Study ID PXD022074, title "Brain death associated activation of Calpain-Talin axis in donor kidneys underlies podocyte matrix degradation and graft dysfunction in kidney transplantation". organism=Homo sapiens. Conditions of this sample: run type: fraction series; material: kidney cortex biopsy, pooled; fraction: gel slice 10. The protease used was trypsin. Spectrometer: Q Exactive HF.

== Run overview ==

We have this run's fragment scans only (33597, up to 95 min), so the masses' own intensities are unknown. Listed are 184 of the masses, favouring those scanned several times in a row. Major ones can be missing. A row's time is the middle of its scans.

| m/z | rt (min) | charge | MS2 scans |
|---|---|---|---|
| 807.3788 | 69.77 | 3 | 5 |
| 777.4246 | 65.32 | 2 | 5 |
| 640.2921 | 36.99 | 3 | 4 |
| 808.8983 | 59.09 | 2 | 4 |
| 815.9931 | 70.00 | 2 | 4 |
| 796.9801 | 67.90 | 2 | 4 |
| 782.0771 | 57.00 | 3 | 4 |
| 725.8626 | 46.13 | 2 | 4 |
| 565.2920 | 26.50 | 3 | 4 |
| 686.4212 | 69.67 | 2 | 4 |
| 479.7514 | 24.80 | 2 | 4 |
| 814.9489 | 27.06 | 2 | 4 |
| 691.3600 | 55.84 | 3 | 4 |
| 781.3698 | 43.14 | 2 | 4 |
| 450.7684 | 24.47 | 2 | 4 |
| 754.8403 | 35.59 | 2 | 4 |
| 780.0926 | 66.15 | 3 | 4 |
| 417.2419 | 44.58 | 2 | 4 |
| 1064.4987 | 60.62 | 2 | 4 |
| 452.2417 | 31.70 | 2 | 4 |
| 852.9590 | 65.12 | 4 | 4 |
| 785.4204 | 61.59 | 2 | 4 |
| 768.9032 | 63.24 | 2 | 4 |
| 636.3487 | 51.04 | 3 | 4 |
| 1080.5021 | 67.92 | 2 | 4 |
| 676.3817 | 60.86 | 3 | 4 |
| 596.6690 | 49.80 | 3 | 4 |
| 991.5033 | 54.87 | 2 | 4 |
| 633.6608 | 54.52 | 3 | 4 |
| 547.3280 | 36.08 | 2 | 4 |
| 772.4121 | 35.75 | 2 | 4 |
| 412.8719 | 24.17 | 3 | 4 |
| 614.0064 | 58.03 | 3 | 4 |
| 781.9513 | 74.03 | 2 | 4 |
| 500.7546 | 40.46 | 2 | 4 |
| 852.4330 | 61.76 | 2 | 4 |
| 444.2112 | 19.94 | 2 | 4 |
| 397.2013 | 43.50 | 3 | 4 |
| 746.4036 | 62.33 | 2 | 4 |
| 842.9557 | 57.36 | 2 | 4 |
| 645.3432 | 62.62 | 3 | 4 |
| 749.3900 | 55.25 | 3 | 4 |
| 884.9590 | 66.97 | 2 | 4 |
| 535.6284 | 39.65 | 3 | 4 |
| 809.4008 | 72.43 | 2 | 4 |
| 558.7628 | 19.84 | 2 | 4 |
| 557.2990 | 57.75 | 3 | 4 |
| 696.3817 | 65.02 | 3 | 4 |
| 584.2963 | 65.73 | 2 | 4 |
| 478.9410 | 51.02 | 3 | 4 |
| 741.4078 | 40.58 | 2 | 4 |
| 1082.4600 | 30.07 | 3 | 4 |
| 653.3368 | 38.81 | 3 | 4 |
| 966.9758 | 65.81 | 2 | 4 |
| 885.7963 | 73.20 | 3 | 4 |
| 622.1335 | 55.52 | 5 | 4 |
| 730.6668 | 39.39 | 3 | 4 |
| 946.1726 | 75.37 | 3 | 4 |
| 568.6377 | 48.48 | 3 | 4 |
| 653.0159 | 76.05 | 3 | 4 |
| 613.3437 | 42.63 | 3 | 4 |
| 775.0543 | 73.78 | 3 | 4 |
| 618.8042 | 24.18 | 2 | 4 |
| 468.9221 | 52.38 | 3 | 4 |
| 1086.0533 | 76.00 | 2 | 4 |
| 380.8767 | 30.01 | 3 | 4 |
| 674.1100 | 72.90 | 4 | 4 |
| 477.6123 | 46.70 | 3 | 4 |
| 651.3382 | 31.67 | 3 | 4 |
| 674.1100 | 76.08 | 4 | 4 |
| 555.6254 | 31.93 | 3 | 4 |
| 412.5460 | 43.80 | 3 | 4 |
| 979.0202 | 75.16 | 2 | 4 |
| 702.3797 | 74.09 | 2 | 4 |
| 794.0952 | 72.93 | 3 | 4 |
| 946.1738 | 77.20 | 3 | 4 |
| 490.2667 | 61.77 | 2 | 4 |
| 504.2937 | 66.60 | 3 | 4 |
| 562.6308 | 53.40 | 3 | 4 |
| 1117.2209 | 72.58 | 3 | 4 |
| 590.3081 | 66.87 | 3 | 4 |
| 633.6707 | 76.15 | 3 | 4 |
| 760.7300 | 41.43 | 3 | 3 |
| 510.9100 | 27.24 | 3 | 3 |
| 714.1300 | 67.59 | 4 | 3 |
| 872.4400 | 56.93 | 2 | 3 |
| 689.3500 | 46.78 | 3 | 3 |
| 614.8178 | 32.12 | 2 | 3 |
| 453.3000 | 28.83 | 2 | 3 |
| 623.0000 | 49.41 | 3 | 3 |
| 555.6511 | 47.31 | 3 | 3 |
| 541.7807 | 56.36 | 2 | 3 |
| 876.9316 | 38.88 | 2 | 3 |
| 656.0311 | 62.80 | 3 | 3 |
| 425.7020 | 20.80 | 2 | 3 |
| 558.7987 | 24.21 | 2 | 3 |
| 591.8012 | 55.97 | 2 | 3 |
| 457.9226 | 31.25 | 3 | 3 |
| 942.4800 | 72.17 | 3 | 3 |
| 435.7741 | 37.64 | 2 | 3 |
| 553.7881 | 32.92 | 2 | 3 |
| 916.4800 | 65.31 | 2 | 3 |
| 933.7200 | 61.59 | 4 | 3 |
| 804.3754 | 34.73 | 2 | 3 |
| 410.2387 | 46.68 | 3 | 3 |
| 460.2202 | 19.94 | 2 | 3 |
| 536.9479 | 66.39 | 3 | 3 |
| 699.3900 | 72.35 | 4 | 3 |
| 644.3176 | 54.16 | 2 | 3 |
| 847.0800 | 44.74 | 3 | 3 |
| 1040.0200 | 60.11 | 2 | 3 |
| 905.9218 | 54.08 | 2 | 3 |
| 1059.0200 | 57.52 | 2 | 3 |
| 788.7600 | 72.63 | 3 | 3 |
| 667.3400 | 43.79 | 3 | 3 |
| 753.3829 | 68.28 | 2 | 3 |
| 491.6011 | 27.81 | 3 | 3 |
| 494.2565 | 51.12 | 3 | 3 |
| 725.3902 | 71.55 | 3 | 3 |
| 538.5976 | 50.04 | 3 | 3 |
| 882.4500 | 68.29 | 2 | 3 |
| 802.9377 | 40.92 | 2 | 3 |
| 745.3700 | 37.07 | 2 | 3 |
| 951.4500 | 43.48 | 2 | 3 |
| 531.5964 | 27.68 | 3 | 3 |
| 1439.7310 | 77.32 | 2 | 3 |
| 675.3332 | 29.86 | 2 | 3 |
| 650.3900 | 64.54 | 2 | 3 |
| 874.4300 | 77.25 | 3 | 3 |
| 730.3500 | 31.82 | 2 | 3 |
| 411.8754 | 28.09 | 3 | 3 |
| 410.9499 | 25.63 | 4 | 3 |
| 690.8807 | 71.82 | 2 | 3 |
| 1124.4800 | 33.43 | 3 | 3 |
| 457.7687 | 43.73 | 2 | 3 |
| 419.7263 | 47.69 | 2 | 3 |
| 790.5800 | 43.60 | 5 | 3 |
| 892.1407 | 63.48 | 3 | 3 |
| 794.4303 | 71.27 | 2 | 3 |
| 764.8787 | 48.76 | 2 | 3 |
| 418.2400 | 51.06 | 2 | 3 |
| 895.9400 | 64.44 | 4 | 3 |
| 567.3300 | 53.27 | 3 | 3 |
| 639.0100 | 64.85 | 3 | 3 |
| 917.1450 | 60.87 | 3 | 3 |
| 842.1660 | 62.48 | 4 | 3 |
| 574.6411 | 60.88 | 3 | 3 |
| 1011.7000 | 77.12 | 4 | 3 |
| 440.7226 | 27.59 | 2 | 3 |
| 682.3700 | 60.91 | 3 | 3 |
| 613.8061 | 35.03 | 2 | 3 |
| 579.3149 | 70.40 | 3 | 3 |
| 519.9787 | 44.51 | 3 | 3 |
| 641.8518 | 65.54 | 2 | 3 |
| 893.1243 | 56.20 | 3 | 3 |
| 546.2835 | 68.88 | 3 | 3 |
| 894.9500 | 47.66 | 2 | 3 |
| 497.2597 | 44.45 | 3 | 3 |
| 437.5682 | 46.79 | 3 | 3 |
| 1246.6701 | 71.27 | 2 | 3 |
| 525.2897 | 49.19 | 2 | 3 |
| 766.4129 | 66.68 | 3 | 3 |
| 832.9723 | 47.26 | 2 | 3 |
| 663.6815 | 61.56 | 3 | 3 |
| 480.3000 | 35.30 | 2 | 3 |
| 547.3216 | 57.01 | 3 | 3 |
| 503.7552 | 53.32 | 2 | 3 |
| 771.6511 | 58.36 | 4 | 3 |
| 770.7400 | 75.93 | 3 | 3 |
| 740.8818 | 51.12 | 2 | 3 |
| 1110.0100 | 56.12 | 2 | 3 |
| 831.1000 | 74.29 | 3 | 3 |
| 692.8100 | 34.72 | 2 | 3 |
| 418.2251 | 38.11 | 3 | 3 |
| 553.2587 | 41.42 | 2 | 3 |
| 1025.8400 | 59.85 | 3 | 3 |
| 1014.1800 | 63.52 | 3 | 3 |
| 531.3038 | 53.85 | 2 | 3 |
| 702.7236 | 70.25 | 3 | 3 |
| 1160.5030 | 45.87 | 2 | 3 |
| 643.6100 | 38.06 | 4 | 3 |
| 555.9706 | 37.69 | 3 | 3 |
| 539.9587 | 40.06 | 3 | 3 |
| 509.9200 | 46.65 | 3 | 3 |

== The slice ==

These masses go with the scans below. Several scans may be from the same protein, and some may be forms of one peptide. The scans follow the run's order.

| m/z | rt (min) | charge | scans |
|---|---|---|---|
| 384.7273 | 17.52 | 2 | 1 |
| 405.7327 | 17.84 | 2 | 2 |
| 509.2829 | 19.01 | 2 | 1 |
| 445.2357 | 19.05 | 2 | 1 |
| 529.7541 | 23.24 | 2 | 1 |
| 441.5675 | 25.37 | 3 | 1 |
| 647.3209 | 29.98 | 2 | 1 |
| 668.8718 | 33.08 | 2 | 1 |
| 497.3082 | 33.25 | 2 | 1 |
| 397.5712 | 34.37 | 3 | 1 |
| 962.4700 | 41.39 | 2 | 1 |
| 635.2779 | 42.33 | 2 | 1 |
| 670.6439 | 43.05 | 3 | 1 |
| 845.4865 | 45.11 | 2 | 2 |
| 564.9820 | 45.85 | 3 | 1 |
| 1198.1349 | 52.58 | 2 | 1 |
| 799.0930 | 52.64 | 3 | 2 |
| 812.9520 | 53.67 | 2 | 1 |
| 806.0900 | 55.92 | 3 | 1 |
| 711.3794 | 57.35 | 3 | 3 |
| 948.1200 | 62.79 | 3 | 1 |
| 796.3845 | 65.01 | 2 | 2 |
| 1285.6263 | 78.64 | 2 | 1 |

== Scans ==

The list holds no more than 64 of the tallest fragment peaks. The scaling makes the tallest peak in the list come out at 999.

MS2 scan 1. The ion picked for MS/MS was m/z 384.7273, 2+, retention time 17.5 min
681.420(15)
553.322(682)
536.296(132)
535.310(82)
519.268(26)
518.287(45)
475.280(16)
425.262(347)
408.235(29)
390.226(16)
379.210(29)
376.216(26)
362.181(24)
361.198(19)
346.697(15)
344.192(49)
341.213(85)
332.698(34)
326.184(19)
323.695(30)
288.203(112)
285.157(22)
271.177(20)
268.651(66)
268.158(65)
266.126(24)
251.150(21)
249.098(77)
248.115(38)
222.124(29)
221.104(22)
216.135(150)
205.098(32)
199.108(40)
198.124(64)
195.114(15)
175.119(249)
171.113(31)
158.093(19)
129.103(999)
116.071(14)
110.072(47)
Interpretation: KSGAHLR
Est. probability: 85%
Alternatives: SKGAHLR, 10%
Protein: Cartilage acidic protein 1 (CRTAC1, Q9NQ79)
Peak assignments (first sequence):
mz,ion
110.072,Imm-H
158.093,y1-NH3
175.119,y1
198.124,b2-H2O
199.108,b2-NH3
216.135,b2
251.150,internal-HL
266.126,internal-GAH
268.651,y5-NH3++
271.177,y2-NH3
288.203,y2
326.184,b4-H2O
344.192,b4
376.216,parent-NH3++
379.210,internal-GAHL
408.235,y3-NH3
425.262,y3
536.296,y5-NH3
553.322,y5

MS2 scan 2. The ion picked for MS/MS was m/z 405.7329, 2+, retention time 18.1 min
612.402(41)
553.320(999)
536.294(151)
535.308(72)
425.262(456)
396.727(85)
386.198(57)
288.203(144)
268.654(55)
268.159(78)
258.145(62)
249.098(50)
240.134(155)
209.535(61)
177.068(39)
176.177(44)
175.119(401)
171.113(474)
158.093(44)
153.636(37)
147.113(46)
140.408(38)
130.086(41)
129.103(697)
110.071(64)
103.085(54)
Relative to scan 1, this peptide measures about 42.01 Da heavier. Recurring here: that scan's y1, y2, y3 and y5. Moved by the same mass: that scan's b2 to 258.145, b4 to 386.198.
Interpretation: [Acetyl]-KSGAHLR
Est. probability: 85%
Alternatives: something else, 15%
Protein: Cartilage acidic protein 1 (CRTAC1, Q9NQ79)
Peak assignments:
mz,ion
110.071,Imm-H
158.093,y1-NH3
171.113,b1
175.119,y1
240.134,b2-H2O
258.145,b2
268.654,y5-NH3++
288.203,y2
386.198,b4
396.727,parent-H2O++
425.262,y3
536.294,y5-NH3
553.320,y5

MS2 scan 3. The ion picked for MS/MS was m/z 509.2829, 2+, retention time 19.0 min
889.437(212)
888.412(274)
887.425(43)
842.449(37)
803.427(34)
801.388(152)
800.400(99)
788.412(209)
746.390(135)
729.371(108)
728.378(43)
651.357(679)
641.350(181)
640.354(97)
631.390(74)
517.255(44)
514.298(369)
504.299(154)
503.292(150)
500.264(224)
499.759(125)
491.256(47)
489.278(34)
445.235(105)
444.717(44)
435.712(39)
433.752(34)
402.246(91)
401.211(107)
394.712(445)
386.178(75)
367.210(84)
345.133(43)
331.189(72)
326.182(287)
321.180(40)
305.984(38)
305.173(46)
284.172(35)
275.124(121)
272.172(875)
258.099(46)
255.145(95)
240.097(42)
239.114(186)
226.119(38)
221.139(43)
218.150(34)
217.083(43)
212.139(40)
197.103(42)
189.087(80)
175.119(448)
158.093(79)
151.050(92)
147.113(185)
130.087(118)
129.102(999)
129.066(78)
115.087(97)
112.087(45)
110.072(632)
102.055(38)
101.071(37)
Interpretation: KTHHIEPR
Est. probability: 99%
Alternatives: nothing close
Protein: Peroxisomal bifunctional enzyme (EHHADH, Q08426)
Peak assignments:
mz,ion
102.055,Imm-E
110.072,Imm-H
112.087,Imm-R-NH3
158.093,y1-NH3
175.119,y1
212.139,b2-H2O
239.114,internal-TH
255.145,y2-NH3
272.172,y2
275.124,internal-HH
326.182,y5++
367.210,b3
394.712,y6++
401.211,y3
445.235,y7++
514.298,y4
517.255,internal-HHIE
651.357,y5
728.378,b6-H2O
729.371,b6-NH3
746.390,b6
788.412,y6

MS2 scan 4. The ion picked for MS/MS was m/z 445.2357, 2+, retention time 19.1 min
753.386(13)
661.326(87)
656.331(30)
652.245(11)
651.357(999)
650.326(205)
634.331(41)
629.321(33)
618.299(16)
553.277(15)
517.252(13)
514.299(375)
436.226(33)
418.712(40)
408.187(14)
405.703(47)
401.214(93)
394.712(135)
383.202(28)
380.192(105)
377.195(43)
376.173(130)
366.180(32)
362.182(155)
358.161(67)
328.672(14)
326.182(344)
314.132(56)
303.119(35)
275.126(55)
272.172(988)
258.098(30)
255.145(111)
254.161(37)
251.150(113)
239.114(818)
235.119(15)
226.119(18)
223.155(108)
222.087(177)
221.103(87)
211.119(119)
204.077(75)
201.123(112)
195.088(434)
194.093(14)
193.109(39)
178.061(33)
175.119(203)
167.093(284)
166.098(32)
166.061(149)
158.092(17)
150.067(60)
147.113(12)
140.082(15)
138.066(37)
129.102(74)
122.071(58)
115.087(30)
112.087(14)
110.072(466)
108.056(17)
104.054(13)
Relative to scan 3, the neutral mass is about 128.09 Da lighter. Recurring here: scan 3's y1, y2, y3, y4, y5, y5++ and y6++. Moved by the same mass: scan 3's b3 to 239.114 (b2 here), b6 to 618.299 (b5 here).
Interpretation: THHIEPR
Est. probability: 99%
Alternatives: nothing close
Protein: Peroxisomal bifunctional enzyme (EHHADH, Q08426)
Peak assignments:
mz,ion
110.072,Imm-H
112.087,Imm-R-NH3
158.092,y1-NH3
175.119,y1
211.119,a2
221.103,b2-H2O
223.155,internal-HI-CO
239.114,b2
251.150,internal-HI
254.161,y2-H2O
255.145,y2-NH3
272.172,y2
275.126,internal-HH
326.182,y5++
358.161,b3-H2O
362.182,internal-HIE-H2O
376.173,b3
380.192,internal-HIE
383.202,y3-H2O
394.712,y6++
401.214,y3
436.226,parent-H2O++
514.299,y4
517.252,internal-HHIE
618.299,b5
634.331,y5-NH3
651.357,y5

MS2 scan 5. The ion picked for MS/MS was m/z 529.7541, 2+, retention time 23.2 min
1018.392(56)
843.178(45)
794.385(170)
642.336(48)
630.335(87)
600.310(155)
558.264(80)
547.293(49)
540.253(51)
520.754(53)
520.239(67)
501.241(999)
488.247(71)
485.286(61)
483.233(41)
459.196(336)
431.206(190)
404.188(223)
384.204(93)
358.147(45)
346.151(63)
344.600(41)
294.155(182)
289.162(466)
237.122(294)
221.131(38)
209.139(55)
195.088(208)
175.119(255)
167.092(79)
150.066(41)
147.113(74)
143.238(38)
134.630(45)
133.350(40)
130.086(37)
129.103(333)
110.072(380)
Interpretation: TYGHVPN[Deamidated]GGR
Est. probability: 99%
Alternatives: nothing close
Protein: Trehalase (TREH, O43280)
Peak assignments:
mz,ion
110.072,Imm-H
167.092,internal-GH-CO
175.119,y1
195.088,internal-GH
237.122,a2
289.162,y3
294.155,internal-GHV
404.188,y4
431.206,a4
459.196,b4
501.241,y5
520.754,parent-H2O++
540.253,b5-H2O
558.264,b5
600.310,y6
794.385,y8

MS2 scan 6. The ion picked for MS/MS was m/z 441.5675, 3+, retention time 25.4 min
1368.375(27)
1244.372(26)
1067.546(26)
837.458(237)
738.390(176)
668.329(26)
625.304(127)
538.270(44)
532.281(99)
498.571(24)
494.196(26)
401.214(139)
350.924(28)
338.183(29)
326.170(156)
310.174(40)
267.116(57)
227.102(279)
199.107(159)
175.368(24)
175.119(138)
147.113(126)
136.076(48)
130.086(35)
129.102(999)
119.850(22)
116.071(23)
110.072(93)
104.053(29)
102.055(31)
Interpretation: MKPEVLSHPER
Est. probability: 99%
Alternatives: nothing close
Protein: Trehalase (TREH, O43280)
Peak assignments:
mz,ion
102.055,Imm-E
104.053,Imm-M
110.072,Imm-H
175.119,y1
326.170,internal-PEV
338.183,internal-LSH
401.214,y3
532.281,y9++
538.270,y4
625.304,y5
738.390,y6
837.458,y7

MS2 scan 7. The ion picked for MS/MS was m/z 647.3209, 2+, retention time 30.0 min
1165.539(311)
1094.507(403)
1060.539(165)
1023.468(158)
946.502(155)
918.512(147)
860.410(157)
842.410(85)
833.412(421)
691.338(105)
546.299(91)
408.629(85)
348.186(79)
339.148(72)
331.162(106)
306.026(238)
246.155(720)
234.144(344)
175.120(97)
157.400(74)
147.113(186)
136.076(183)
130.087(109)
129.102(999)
Interpretation: no reliable match

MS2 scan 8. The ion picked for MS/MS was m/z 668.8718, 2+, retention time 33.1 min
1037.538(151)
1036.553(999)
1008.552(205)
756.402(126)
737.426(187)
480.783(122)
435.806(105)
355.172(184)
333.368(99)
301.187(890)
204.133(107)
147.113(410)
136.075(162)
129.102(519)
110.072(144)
Interpretation: [Delta:H(2)C(2)]-RGDIIGVQGNPGK
Est. probability: 85%
Alternatives: something else, 15%
Protein: Lysine--tRNA ligase (KARS1, Q15046)
Peak assignments:
mz,ion
129.102,y1-H2O
147.113,y1
204.133,y2
301.187,y3
355.172,b3
737.426,b7
756.402,y8
1008.552,a10
1036.553,b10

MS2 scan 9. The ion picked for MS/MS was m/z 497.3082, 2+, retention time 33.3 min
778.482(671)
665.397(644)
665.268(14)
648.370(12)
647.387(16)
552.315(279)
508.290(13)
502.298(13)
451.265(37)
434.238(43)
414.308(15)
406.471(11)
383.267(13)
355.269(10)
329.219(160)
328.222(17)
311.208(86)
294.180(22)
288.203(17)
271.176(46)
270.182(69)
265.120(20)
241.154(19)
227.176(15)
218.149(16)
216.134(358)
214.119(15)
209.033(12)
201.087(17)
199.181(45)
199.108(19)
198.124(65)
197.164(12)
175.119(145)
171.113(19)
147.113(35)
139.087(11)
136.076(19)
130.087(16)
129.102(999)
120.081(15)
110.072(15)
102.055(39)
Interpretation: SKIITYIR
Est. probability: 99%
Alternatives: nothing close
Protein: Lysine--tRNA ligase (KARS1, Q15046)
Peak assignments:
mz,ion
136.076,Imm-Y
175.119,y1
198.124,b2-H2O
199.108,b2-NH3
199.181,internal-II-CO
216.134,b2
227.176,internal-II
265.120,internal-TY
271.176,y2-NH3
288.203,y2
311.208,b3-H2O
328.222,internal-IIT
329.219,b3
355.269,internal-KII
434.238,y3-NH3
451.265,y3
552.315,y4
647.387,y5-H2O
648.370,y5-NH3
665.397,y5
778.482,y6

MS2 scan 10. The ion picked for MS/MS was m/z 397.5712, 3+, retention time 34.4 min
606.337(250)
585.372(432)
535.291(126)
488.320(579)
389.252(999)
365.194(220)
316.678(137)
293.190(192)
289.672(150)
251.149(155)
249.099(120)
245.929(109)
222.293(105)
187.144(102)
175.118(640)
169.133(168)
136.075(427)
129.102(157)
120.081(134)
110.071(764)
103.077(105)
Interpretation: VQHLGAPVTLR
Est. probability: 99%
Alternatives: nothing close
Protein: Kinesin-like protein KIF12 (KIF12, Q96FN5)
Peak assignments:
mz,ion
110.071,Imm-H
175.118,y1
251.149,internal-HL
293.190,y5++
365.194,b3
389.252,y3
488.320,y4
585.372,y5
606.337,b6

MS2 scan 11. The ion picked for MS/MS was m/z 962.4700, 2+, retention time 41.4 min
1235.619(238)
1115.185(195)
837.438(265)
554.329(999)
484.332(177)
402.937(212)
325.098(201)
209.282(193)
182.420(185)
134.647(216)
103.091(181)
Interpretation: QTAQQMPSVDPGEPPVGGK as its M+1 isotope
Est. probability: 60%
Alternatives: something else, 40%
Protein: Kinesin-like protein KIF12 (KIF12, Q96FN5), if the peptide is right
Peak assignments:
mz,ion
554.329,y6
837.438,y9
1235.619,y13

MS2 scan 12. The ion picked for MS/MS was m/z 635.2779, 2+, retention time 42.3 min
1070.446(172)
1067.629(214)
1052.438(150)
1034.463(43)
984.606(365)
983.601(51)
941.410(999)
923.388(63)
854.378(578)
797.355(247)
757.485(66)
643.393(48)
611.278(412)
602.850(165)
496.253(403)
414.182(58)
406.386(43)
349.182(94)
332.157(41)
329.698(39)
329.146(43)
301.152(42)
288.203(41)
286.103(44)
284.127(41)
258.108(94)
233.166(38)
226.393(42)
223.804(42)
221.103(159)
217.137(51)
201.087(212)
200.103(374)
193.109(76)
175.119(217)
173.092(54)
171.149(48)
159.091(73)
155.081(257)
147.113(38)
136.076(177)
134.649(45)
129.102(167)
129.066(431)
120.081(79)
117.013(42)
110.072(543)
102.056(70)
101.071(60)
Interpretation: AGAESGWDFSSR
Est. probability: 99%
Alternatives: nothing close
Protein: Trehalase (TREH, O43280)
Peak assignments:
mz,ion
101.071,a2
102.056,Imm-E
120.081,Imm-F
129.066,b2
159.091,Imm-W
173.092,internal-AE-CO
175.119,y1
200.103,b3
201.087,internal-AE
258.108,internal-GAE
301.152,a4
329.146,b4
332.157,y3-NH3
349.182,y3
496.253,y4
611.278,y5
797.355,y6
854.378,y7
923.388,y8-H2O
941.410,y8
1052.438,y9-H2O
1070.446,y9

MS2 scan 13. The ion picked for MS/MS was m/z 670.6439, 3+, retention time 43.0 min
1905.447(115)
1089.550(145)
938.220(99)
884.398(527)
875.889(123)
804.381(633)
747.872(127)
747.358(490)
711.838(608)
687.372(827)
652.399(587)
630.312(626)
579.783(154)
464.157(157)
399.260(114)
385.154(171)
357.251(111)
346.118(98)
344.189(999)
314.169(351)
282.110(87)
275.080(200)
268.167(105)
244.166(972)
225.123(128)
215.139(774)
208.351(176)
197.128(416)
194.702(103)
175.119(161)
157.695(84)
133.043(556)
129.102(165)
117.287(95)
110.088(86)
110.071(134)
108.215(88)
Interpretation: EIC[Carbamidomethyl]NAYTELNDPMRQR
Est. probability: 99%
Alternatives: nothing close
Protein: Lysine--tRNA ligase (KARS1, Q15046)
Peak assignments:
mz,ion
133.043,Imm-C(cam)
175.119,y1
215.139,a2
225.123,b2-H2O
275.080,internal-C[Carbamidomethyl]N
344.189,y5++
346.118,internal-C[Carbamidomethyl]NA
385.154,b3-H2O
579.783,y9++
630.312,y10++
687.372,y5
711.838,y11++
747.358,y12++
804.381,y13++
875.889,y14-NH3++
884.398,y14++

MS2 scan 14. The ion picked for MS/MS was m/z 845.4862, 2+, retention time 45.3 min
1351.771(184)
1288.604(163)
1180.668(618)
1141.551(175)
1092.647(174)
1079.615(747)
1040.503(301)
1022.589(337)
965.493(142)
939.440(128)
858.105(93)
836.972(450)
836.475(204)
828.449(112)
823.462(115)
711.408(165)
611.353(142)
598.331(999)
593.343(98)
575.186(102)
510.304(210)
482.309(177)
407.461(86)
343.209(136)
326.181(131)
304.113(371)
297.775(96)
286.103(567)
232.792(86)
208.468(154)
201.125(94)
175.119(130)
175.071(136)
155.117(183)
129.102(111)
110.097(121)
Interpretation: [Delta:H(2)C(2)]-KGQGLTGPTLLPGTPAR
Est. probability: 75%
Alternatives: something else, 25%
Protein: Peroxisomal bifunctional enzyme (EHHADH, Q08426), if the peptide is right
Peak assignments:
mz,ion
155.117,b1
175.119,y1
326.181,y3-NH3
343.209,y3
482.309,a5
510.304,b5
593.343,b6-H2O
598.331,y6
611.353,b6
711.408,y7
836.475,parent-H2O++
836.972,parent-NH3++
1022.589,y10
1079.615,y11
1092.647,b11
1180.668,y12

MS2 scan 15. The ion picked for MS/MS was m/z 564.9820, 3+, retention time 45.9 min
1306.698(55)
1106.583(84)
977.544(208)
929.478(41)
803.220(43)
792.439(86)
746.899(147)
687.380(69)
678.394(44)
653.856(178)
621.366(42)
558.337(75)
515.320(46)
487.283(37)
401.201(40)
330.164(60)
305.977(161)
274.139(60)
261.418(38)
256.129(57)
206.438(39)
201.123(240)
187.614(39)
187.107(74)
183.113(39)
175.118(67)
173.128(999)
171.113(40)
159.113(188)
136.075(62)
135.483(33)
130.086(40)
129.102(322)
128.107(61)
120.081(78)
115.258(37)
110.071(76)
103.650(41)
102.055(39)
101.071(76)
Interpretation: TVSVSLEGKNYLLNR
Est. probability: 99%
Alternatives: nothing close
Protein: Trehalase (TREH, O43280)
Peak assignments:
mz,ion
102.055,Imm-E
136.075,Imm-Y
159.113,internal-VS-CO
173.128,a2
175.118,y1
183.113,b2-H2O
187.107,internal-VS
201.123,b2
256.129,internal-SVS-H2O
274.139,internal-SVS
330.164,internal-SLE
515.320,y4
653.856,y11++
678.394,y5
746.899,y13++
792.439,y6
977.544,y8
1106.583,y9
1306.698,y11

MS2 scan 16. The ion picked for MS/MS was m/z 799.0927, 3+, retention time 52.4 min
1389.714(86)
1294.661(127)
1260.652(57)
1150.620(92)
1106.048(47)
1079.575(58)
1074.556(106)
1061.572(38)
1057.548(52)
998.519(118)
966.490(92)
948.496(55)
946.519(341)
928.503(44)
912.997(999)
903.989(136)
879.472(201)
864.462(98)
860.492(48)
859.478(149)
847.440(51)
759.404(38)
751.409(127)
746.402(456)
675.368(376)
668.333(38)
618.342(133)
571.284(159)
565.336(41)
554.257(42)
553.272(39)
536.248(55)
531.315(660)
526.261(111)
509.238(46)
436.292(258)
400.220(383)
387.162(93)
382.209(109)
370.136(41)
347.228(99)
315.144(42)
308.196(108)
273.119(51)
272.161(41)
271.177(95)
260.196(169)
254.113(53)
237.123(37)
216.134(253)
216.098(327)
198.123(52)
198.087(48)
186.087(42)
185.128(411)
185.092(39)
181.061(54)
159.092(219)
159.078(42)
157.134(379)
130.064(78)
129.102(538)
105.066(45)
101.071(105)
Interpretation: LASQGNPPLKEWQSLAGSPSSKL
Est. probability: 99%
Alternatives: nothing close
Protein: Peroxisomal bifunctional enzyme (EHHADH, Q08426)
Peak assignments:
mz,ion
101.071,Imm-Q
157.134,a2
159.078,internal-AS
159.092,Imm-W
185.092,internal-SP
185.128,b2
186.087,internal-QG
198.087,internal-SQ-H2O
198.123,internal-SK-H2O
216.098,internal-SQ
216.134,internal-SK
260.196,y2
272.161,b3
273.119,internal-SQG
308.196,internal-PPL
315.144,internal-WQ
347.228,y3
382.209,b4-H2O
387.162,internal-SQGN
400.220,b4
436.292,internal-PPLK
531.315,y5
553.272,b6-H2O
554.257,b6-NH3
565.336,internal-PPLKE
571.284,b6
618.342,y6
668.333,b7
675.368,y7
746.402,y8
751.409,internal-PPLKEW
759.404,y14++
859.478,y9
864.462,y16++
903.989,y17-H2O++
912.997,y17++
928.503,y10-H2O
946.519,y10
998.519,y19++
1057.548,y11-NH3
1260.652,y12
1389.714,y13

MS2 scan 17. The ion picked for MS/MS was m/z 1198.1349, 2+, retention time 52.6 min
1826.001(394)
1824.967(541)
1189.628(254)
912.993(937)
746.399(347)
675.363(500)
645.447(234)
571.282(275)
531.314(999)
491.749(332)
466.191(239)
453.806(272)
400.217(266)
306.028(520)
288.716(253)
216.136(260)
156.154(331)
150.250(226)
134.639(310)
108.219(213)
The same neutral mass as scan 16, at another charge and at about the same time. Shared peaks include that scan's b4, b6, y5, y7, y8 and y17++.
Interpretation: LASQGNPPLKEWQSLAGSPSSKL
Est. probability: 60%
Alternatives: something else, 40%
Protein: Peroxisomal bifunctional enzyme (EHHADH, Q08426), if the peptide is right
Peak assignments:
mz,ion
400.217,b4
531.314,y5
571.282,b6
675.363,y7
746.399,y8
912.993,y17++
1189.628,parent-NH3++
1824.967,y17

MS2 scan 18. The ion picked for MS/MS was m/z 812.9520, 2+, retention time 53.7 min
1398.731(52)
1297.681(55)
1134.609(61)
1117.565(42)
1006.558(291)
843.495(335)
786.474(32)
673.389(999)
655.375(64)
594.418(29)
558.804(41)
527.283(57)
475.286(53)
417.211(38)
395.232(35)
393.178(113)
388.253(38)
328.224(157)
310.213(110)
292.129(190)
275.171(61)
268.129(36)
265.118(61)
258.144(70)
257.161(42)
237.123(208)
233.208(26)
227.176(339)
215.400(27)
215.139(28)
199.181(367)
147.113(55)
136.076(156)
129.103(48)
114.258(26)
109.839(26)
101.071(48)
Interpretation: ILTYQYGIPTSLQK
Est. probability: 99%
Alternatives: nothing close
Protein: Trehalase (TREH, O43280)
Peak assignments:
mz,ion
101.071,Imm-Q
129.103,y1-H2O
136.076,Imm-Y
147.113,y1
199.181,a2
215.139,internal-LT
227.176,b2
237.123,internal-TY-CO
257.161,y2-H2O
258.144,y2-NH3
265.118,internal-TY
275.171,y2
292.129,internal-YQ
310.213,b3-H2O
328.224,b3
388.253,y3
393.178,internal-TYQ
475.286,y4
527.283,internal-PTSLQ
558.804,y10-H2O++
655.375,y6-H2O
673.389,y6
786.474,y7
843.495,y8
1006.558,y9
1134.609,y10
1297.681,y11
1398.731,y12

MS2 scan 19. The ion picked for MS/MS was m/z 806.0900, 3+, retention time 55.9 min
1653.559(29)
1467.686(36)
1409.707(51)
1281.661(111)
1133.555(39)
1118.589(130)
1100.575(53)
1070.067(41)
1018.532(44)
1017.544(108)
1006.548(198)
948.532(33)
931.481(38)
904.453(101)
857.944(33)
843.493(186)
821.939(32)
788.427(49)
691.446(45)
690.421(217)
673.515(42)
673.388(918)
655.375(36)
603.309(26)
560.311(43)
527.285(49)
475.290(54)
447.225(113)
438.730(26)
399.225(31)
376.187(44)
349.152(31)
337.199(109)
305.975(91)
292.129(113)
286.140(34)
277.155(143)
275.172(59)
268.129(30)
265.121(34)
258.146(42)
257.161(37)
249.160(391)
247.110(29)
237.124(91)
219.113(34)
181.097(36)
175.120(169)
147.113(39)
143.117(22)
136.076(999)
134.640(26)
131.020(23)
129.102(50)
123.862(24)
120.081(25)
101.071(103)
Interpretation: YLEDNRILTYQYGIPTSLQK as its M+1 isotope
Est. probability: 99%
Alternatives: nothing close
Protein: Trehalase (TREH, O43280)
Peak assignments:
mz,ion
101.071,Imm-Q
129.102,y1-H2O
136.076,Imm-Y
147.113,y1
237.124,internal-TY-CO
247.110,internal-TY-H2O
249.160,a2
257.161,y2-H2O
258.146,y2-NH3
265.121,internal-TY
268.129,internal-PTS-H2O
275.172,y2
277.155,b2
286.140,internal-PTS
292.129,internal-YQ
337.199,y6++
349.152,internal-QYG
399.225,internal-IPTS
475.290,y4
527.285,internal-PTSLQ
655.375,y6-H2O
673.388,y6
843.493,y8
904.453,b7
1006.548,y9
1017.544,b8
1070.067,y18++
1100.575,b9-H2O
1118.589,b9
1281.661,b10
1409.707,b11

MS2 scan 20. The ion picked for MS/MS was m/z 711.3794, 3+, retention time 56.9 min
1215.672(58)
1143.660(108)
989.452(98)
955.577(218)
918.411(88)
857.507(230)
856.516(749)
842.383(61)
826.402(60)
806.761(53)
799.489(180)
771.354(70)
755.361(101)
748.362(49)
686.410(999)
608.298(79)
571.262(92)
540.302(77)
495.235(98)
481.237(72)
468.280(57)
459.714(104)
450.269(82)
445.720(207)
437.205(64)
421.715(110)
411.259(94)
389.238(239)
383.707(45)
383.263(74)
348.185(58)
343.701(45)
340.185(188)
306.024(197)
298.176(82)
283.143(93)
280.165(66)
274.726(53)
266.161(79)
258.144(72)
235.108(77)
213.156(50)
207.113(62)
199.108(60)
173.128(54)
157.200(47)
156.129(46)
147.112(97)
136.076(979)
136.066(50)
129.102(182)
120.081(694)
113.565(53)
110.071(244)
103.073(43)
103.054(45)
Interpretation: HKGGPMFYASTVGLPTVLEK
Est. probability: 99%
Alternatives: nothing close
Protein: Peroxisomal bifunctional enzyme (EHHADH, Q08426)
Peak assignments:
mz,ion
110.071,Imm-H
120.081,Imm-F
129.102,y1-H2O
136.076,Imm-Y
147.112,y1
199.108,internal-PT
207.113,internal-YA-CO
235.108,internal-YA
258.144,y2-H2O
266.161,b2
280.165,internal-PTV-H2O
298.176,internal-PTV
343.701,y6++
389.238,y3
411.259,internal-LPTV
459.714,b8++
495.235,b9++
540.302,internal-PTVLE
608.298,b6
686.410,y6
755.361,b7
799.489,y7
856.516,y8
955.577,y9
989.452,b9
1143.660,y11

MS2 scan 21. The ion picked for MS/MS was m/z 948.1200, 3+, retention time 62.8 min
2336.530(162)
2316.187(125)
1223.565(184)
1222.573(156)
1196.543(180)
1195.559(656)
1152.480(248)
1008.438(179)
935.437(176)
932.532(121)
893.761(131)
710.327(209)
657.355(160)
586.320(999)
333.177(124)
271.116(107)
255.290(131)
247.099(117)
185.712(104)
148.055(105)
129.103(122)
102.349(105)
Interpretation: NREFYPSNLTPLWAGC[Carbamidomethyl]FSDPGVADK as its M+1 isotope
Est. probability: 90%
Alternatives: nothing close
Protein: Trehalase (TREH, O43280)
Peak assignments:
mz,ion
333.177,y3
586.320,y6
710.327,b5
935.437,y9
1008.438,b8
1152.480,y11
1196.543,b21-H2O++
1222.573,b10

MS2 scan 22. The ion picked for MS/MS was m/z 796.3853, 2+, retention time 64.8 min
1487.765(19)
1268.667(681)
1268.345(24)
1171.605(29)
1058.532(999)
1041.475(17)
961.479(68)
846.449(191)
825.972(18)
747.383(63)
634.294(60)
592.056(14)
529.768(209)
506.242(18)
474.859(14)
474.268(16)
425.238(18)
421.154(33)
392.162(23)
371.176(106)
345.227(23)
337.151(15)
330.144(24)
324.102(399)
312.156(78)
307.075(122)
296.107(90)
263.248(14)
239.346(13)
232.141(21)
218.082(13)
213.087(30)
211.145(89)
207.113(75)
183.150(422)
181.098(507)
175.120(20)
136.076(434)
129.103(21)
Interpretation: YC[Carbamidomethyl]PIPDVLC[Carbamidomethyl]ELGR
Est. probability: 99%
Alternatives: nothing close
Protein: Peroxisomal bifunctional enzyme (EHHADH, Q08426)
Peak assignments:
mz,ion
136.076,Imm-Y
175.120,y1
183.150,internal-PI-CO
211.145,internal-PI
213.087,internal-PD
232.141,y2
296.107,a2
312.156,internal-PDV
324.102,b2
345.227,y3
371.176,internal-C[Carbamidomethyl]PI
421.154,b3
425.238,internal-IPDV
474.268,y4
529.768,y9++
634.294,y5
747.383,y6
846.449,y7
961.479,y8
1058.532,y9
1171.605,y10
1268.667,y11

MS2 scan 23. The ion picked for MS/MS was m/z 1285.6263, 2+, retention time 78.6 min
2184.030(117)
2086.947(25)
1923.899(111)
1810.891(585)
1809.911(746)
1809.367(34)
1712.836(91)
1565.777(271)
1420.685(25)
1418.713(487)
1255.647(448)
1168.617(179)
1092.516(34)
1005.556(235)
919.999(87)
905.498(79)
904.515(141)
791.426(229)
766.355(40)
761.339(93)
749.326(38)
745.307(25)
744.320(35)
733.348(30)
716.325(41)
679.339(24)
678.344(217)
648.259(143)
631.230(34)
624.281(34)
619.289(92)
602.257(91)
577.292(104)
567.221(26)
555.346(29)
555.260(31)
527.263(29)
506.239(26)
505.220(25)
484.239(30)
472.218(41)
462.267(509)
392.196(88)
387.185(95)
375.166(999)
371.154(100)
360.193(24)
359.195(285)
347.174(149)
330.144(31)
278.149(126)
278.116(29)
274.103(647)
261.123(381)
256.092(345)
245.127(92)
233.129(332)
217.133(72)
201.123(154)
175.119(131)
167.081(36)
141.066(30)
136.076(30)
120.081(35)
Interpretation: ASDIPYNPFFYSYTLLTDSSIR
Est. probability: 99%
Alternatives: nothing close
Protein: Xaa-Pro aminopeptidase 2 (XPNPEP2, O43895)
Peak assignments:
mz,ion
120.081,Imm-F
136.076,Imm-Y
141.066,b2-H2O
175.119,y1
201.123,internal-SI
217.133,internal-PF-CO
233.129,internal-PY-CO
245.127,internal-PF
256.092,b3-H2O
261.123,internal-PY
274.103,b3
375.166,internal-PYN
387.185,b4
392.196,internal-PFF
462.267,y4
472.218,internal-PYNP
484.239,b5
506.239,internal-NPFF
555.260,internal-PFFY
577.292,y5
619.289,internal-PYNPF
678.344,y6
733.348,a7
744.320,b7-NH3
761.339,b7
766.355,internal-PYNPFF
791.426,y7
904.515,y8
1005.556,y9
1092.516,y18++
1168.617,y10
1255.647,y11
1418.713,y12
1565.777,y13
1712.836,y14
1809.911,y15
2184.030,y18

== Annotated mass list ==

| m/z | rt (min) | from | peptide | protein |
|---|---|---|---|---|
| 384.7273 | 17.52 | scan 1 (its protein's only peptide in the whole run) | KSGAHLR | CRTAC1 (rests on one peptide) |
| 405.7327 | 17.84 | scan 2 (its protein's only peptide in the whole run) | [Acetyl]-KSGAHLR | CRTAC1 (rests on one peptide) |
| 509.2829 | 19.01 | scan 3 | KTHHIEPR | EHHADH |
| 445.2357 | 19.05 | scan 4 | THHIEPR | EHHADH |
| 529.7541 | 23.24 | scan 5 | TYGHVPN[Deamidated]GGR | TREH |
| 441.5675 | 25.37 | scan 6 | MKPEVLSHPER | TREH |
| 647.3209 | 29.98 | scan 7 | unknown | - |
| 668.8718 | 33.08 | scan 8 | [Delta:H(2)C(2)]-RGDIIGVQGNPGK | KARS1 |
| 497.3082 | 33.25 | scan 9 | SKIITYIR | KARS1 |
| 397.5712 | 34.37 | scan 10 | VQHLGAPVTLR | KIF12 |
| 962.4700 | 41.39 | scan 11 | QTAQQMPSVDPGEPPVGGK as its M+1 isotope (uncertain) | KIF12, if the peptide is right |
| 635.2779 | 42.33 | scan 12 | AGAESGWDFSSR | TREH |
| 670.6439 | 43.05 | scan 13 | EIC[Carbamidomethyl]NAYTELNDPMRQR | KARS1 |
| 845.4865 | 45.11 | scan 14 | [Delta:H(2)C(2)]-KGQGLTGPTLLPGTPAR (uncertain) | EHHADH, if the peptide is right |
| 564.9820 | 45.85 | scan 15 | TVSVSLEGKNYLLNR | TREH |
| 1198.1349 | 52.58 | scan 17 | LASQGNPPLKEWQSLAGSPSSKL (uncertain) | EHHADH, if the peptide is right |
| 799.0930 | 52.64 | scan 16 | LASQGNPPLKEWQSLAGSPSSKL | EHHADH |
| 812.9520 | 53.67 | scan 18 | ILTYQYGIPTSLQK | TREH |
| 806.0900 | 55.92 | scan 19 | YLEDNRILTYQYGIPTSLQK as its M+1 isotope | TREH |
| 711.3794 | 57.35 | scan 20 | HKGGPMFYASTVGLPTVLEK | EHHADH |
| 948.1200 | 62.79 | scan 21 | NREFYPSNLTPLWAGC[Carbamidomethyl]FSDPGVADK as its M+1 isotope | TREH |
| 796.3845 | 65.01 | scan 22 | YC[Carbamidomethyl]PIPDVLC[Carbamidomethyl]ELGR | EHHADH |
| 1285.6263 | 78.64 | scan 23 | ASDIPYNPFFYSYTLLTDSSIR | XPNPEP2 |

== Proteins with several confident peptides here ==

- Scans 3, 4, 16, 20 and 22: 5 peptides of Peroxisomal bifunctional enzyme (EHHADH, Q08426). These scans cover residues 558-570, 605-612, 659-678 and 701-723 of its 723 residues. Scans 14 and 17 may belong here too.
- Scans 5, 6, 12, 15, 18, 19 and 21: 7 peptides of Trehalase (TREH, O43280). These scans cover residues 142-152, 206-215, 263-277, 314-325, 410-434 and 438-457 of its 583 residues.
- Scans 8, 9 and 13: 3 peptides of Lysine--tRNA ligase (KARS1, Q15046). These scans cover residues 178-190, 248-255 and 494-509 of its 597 residues.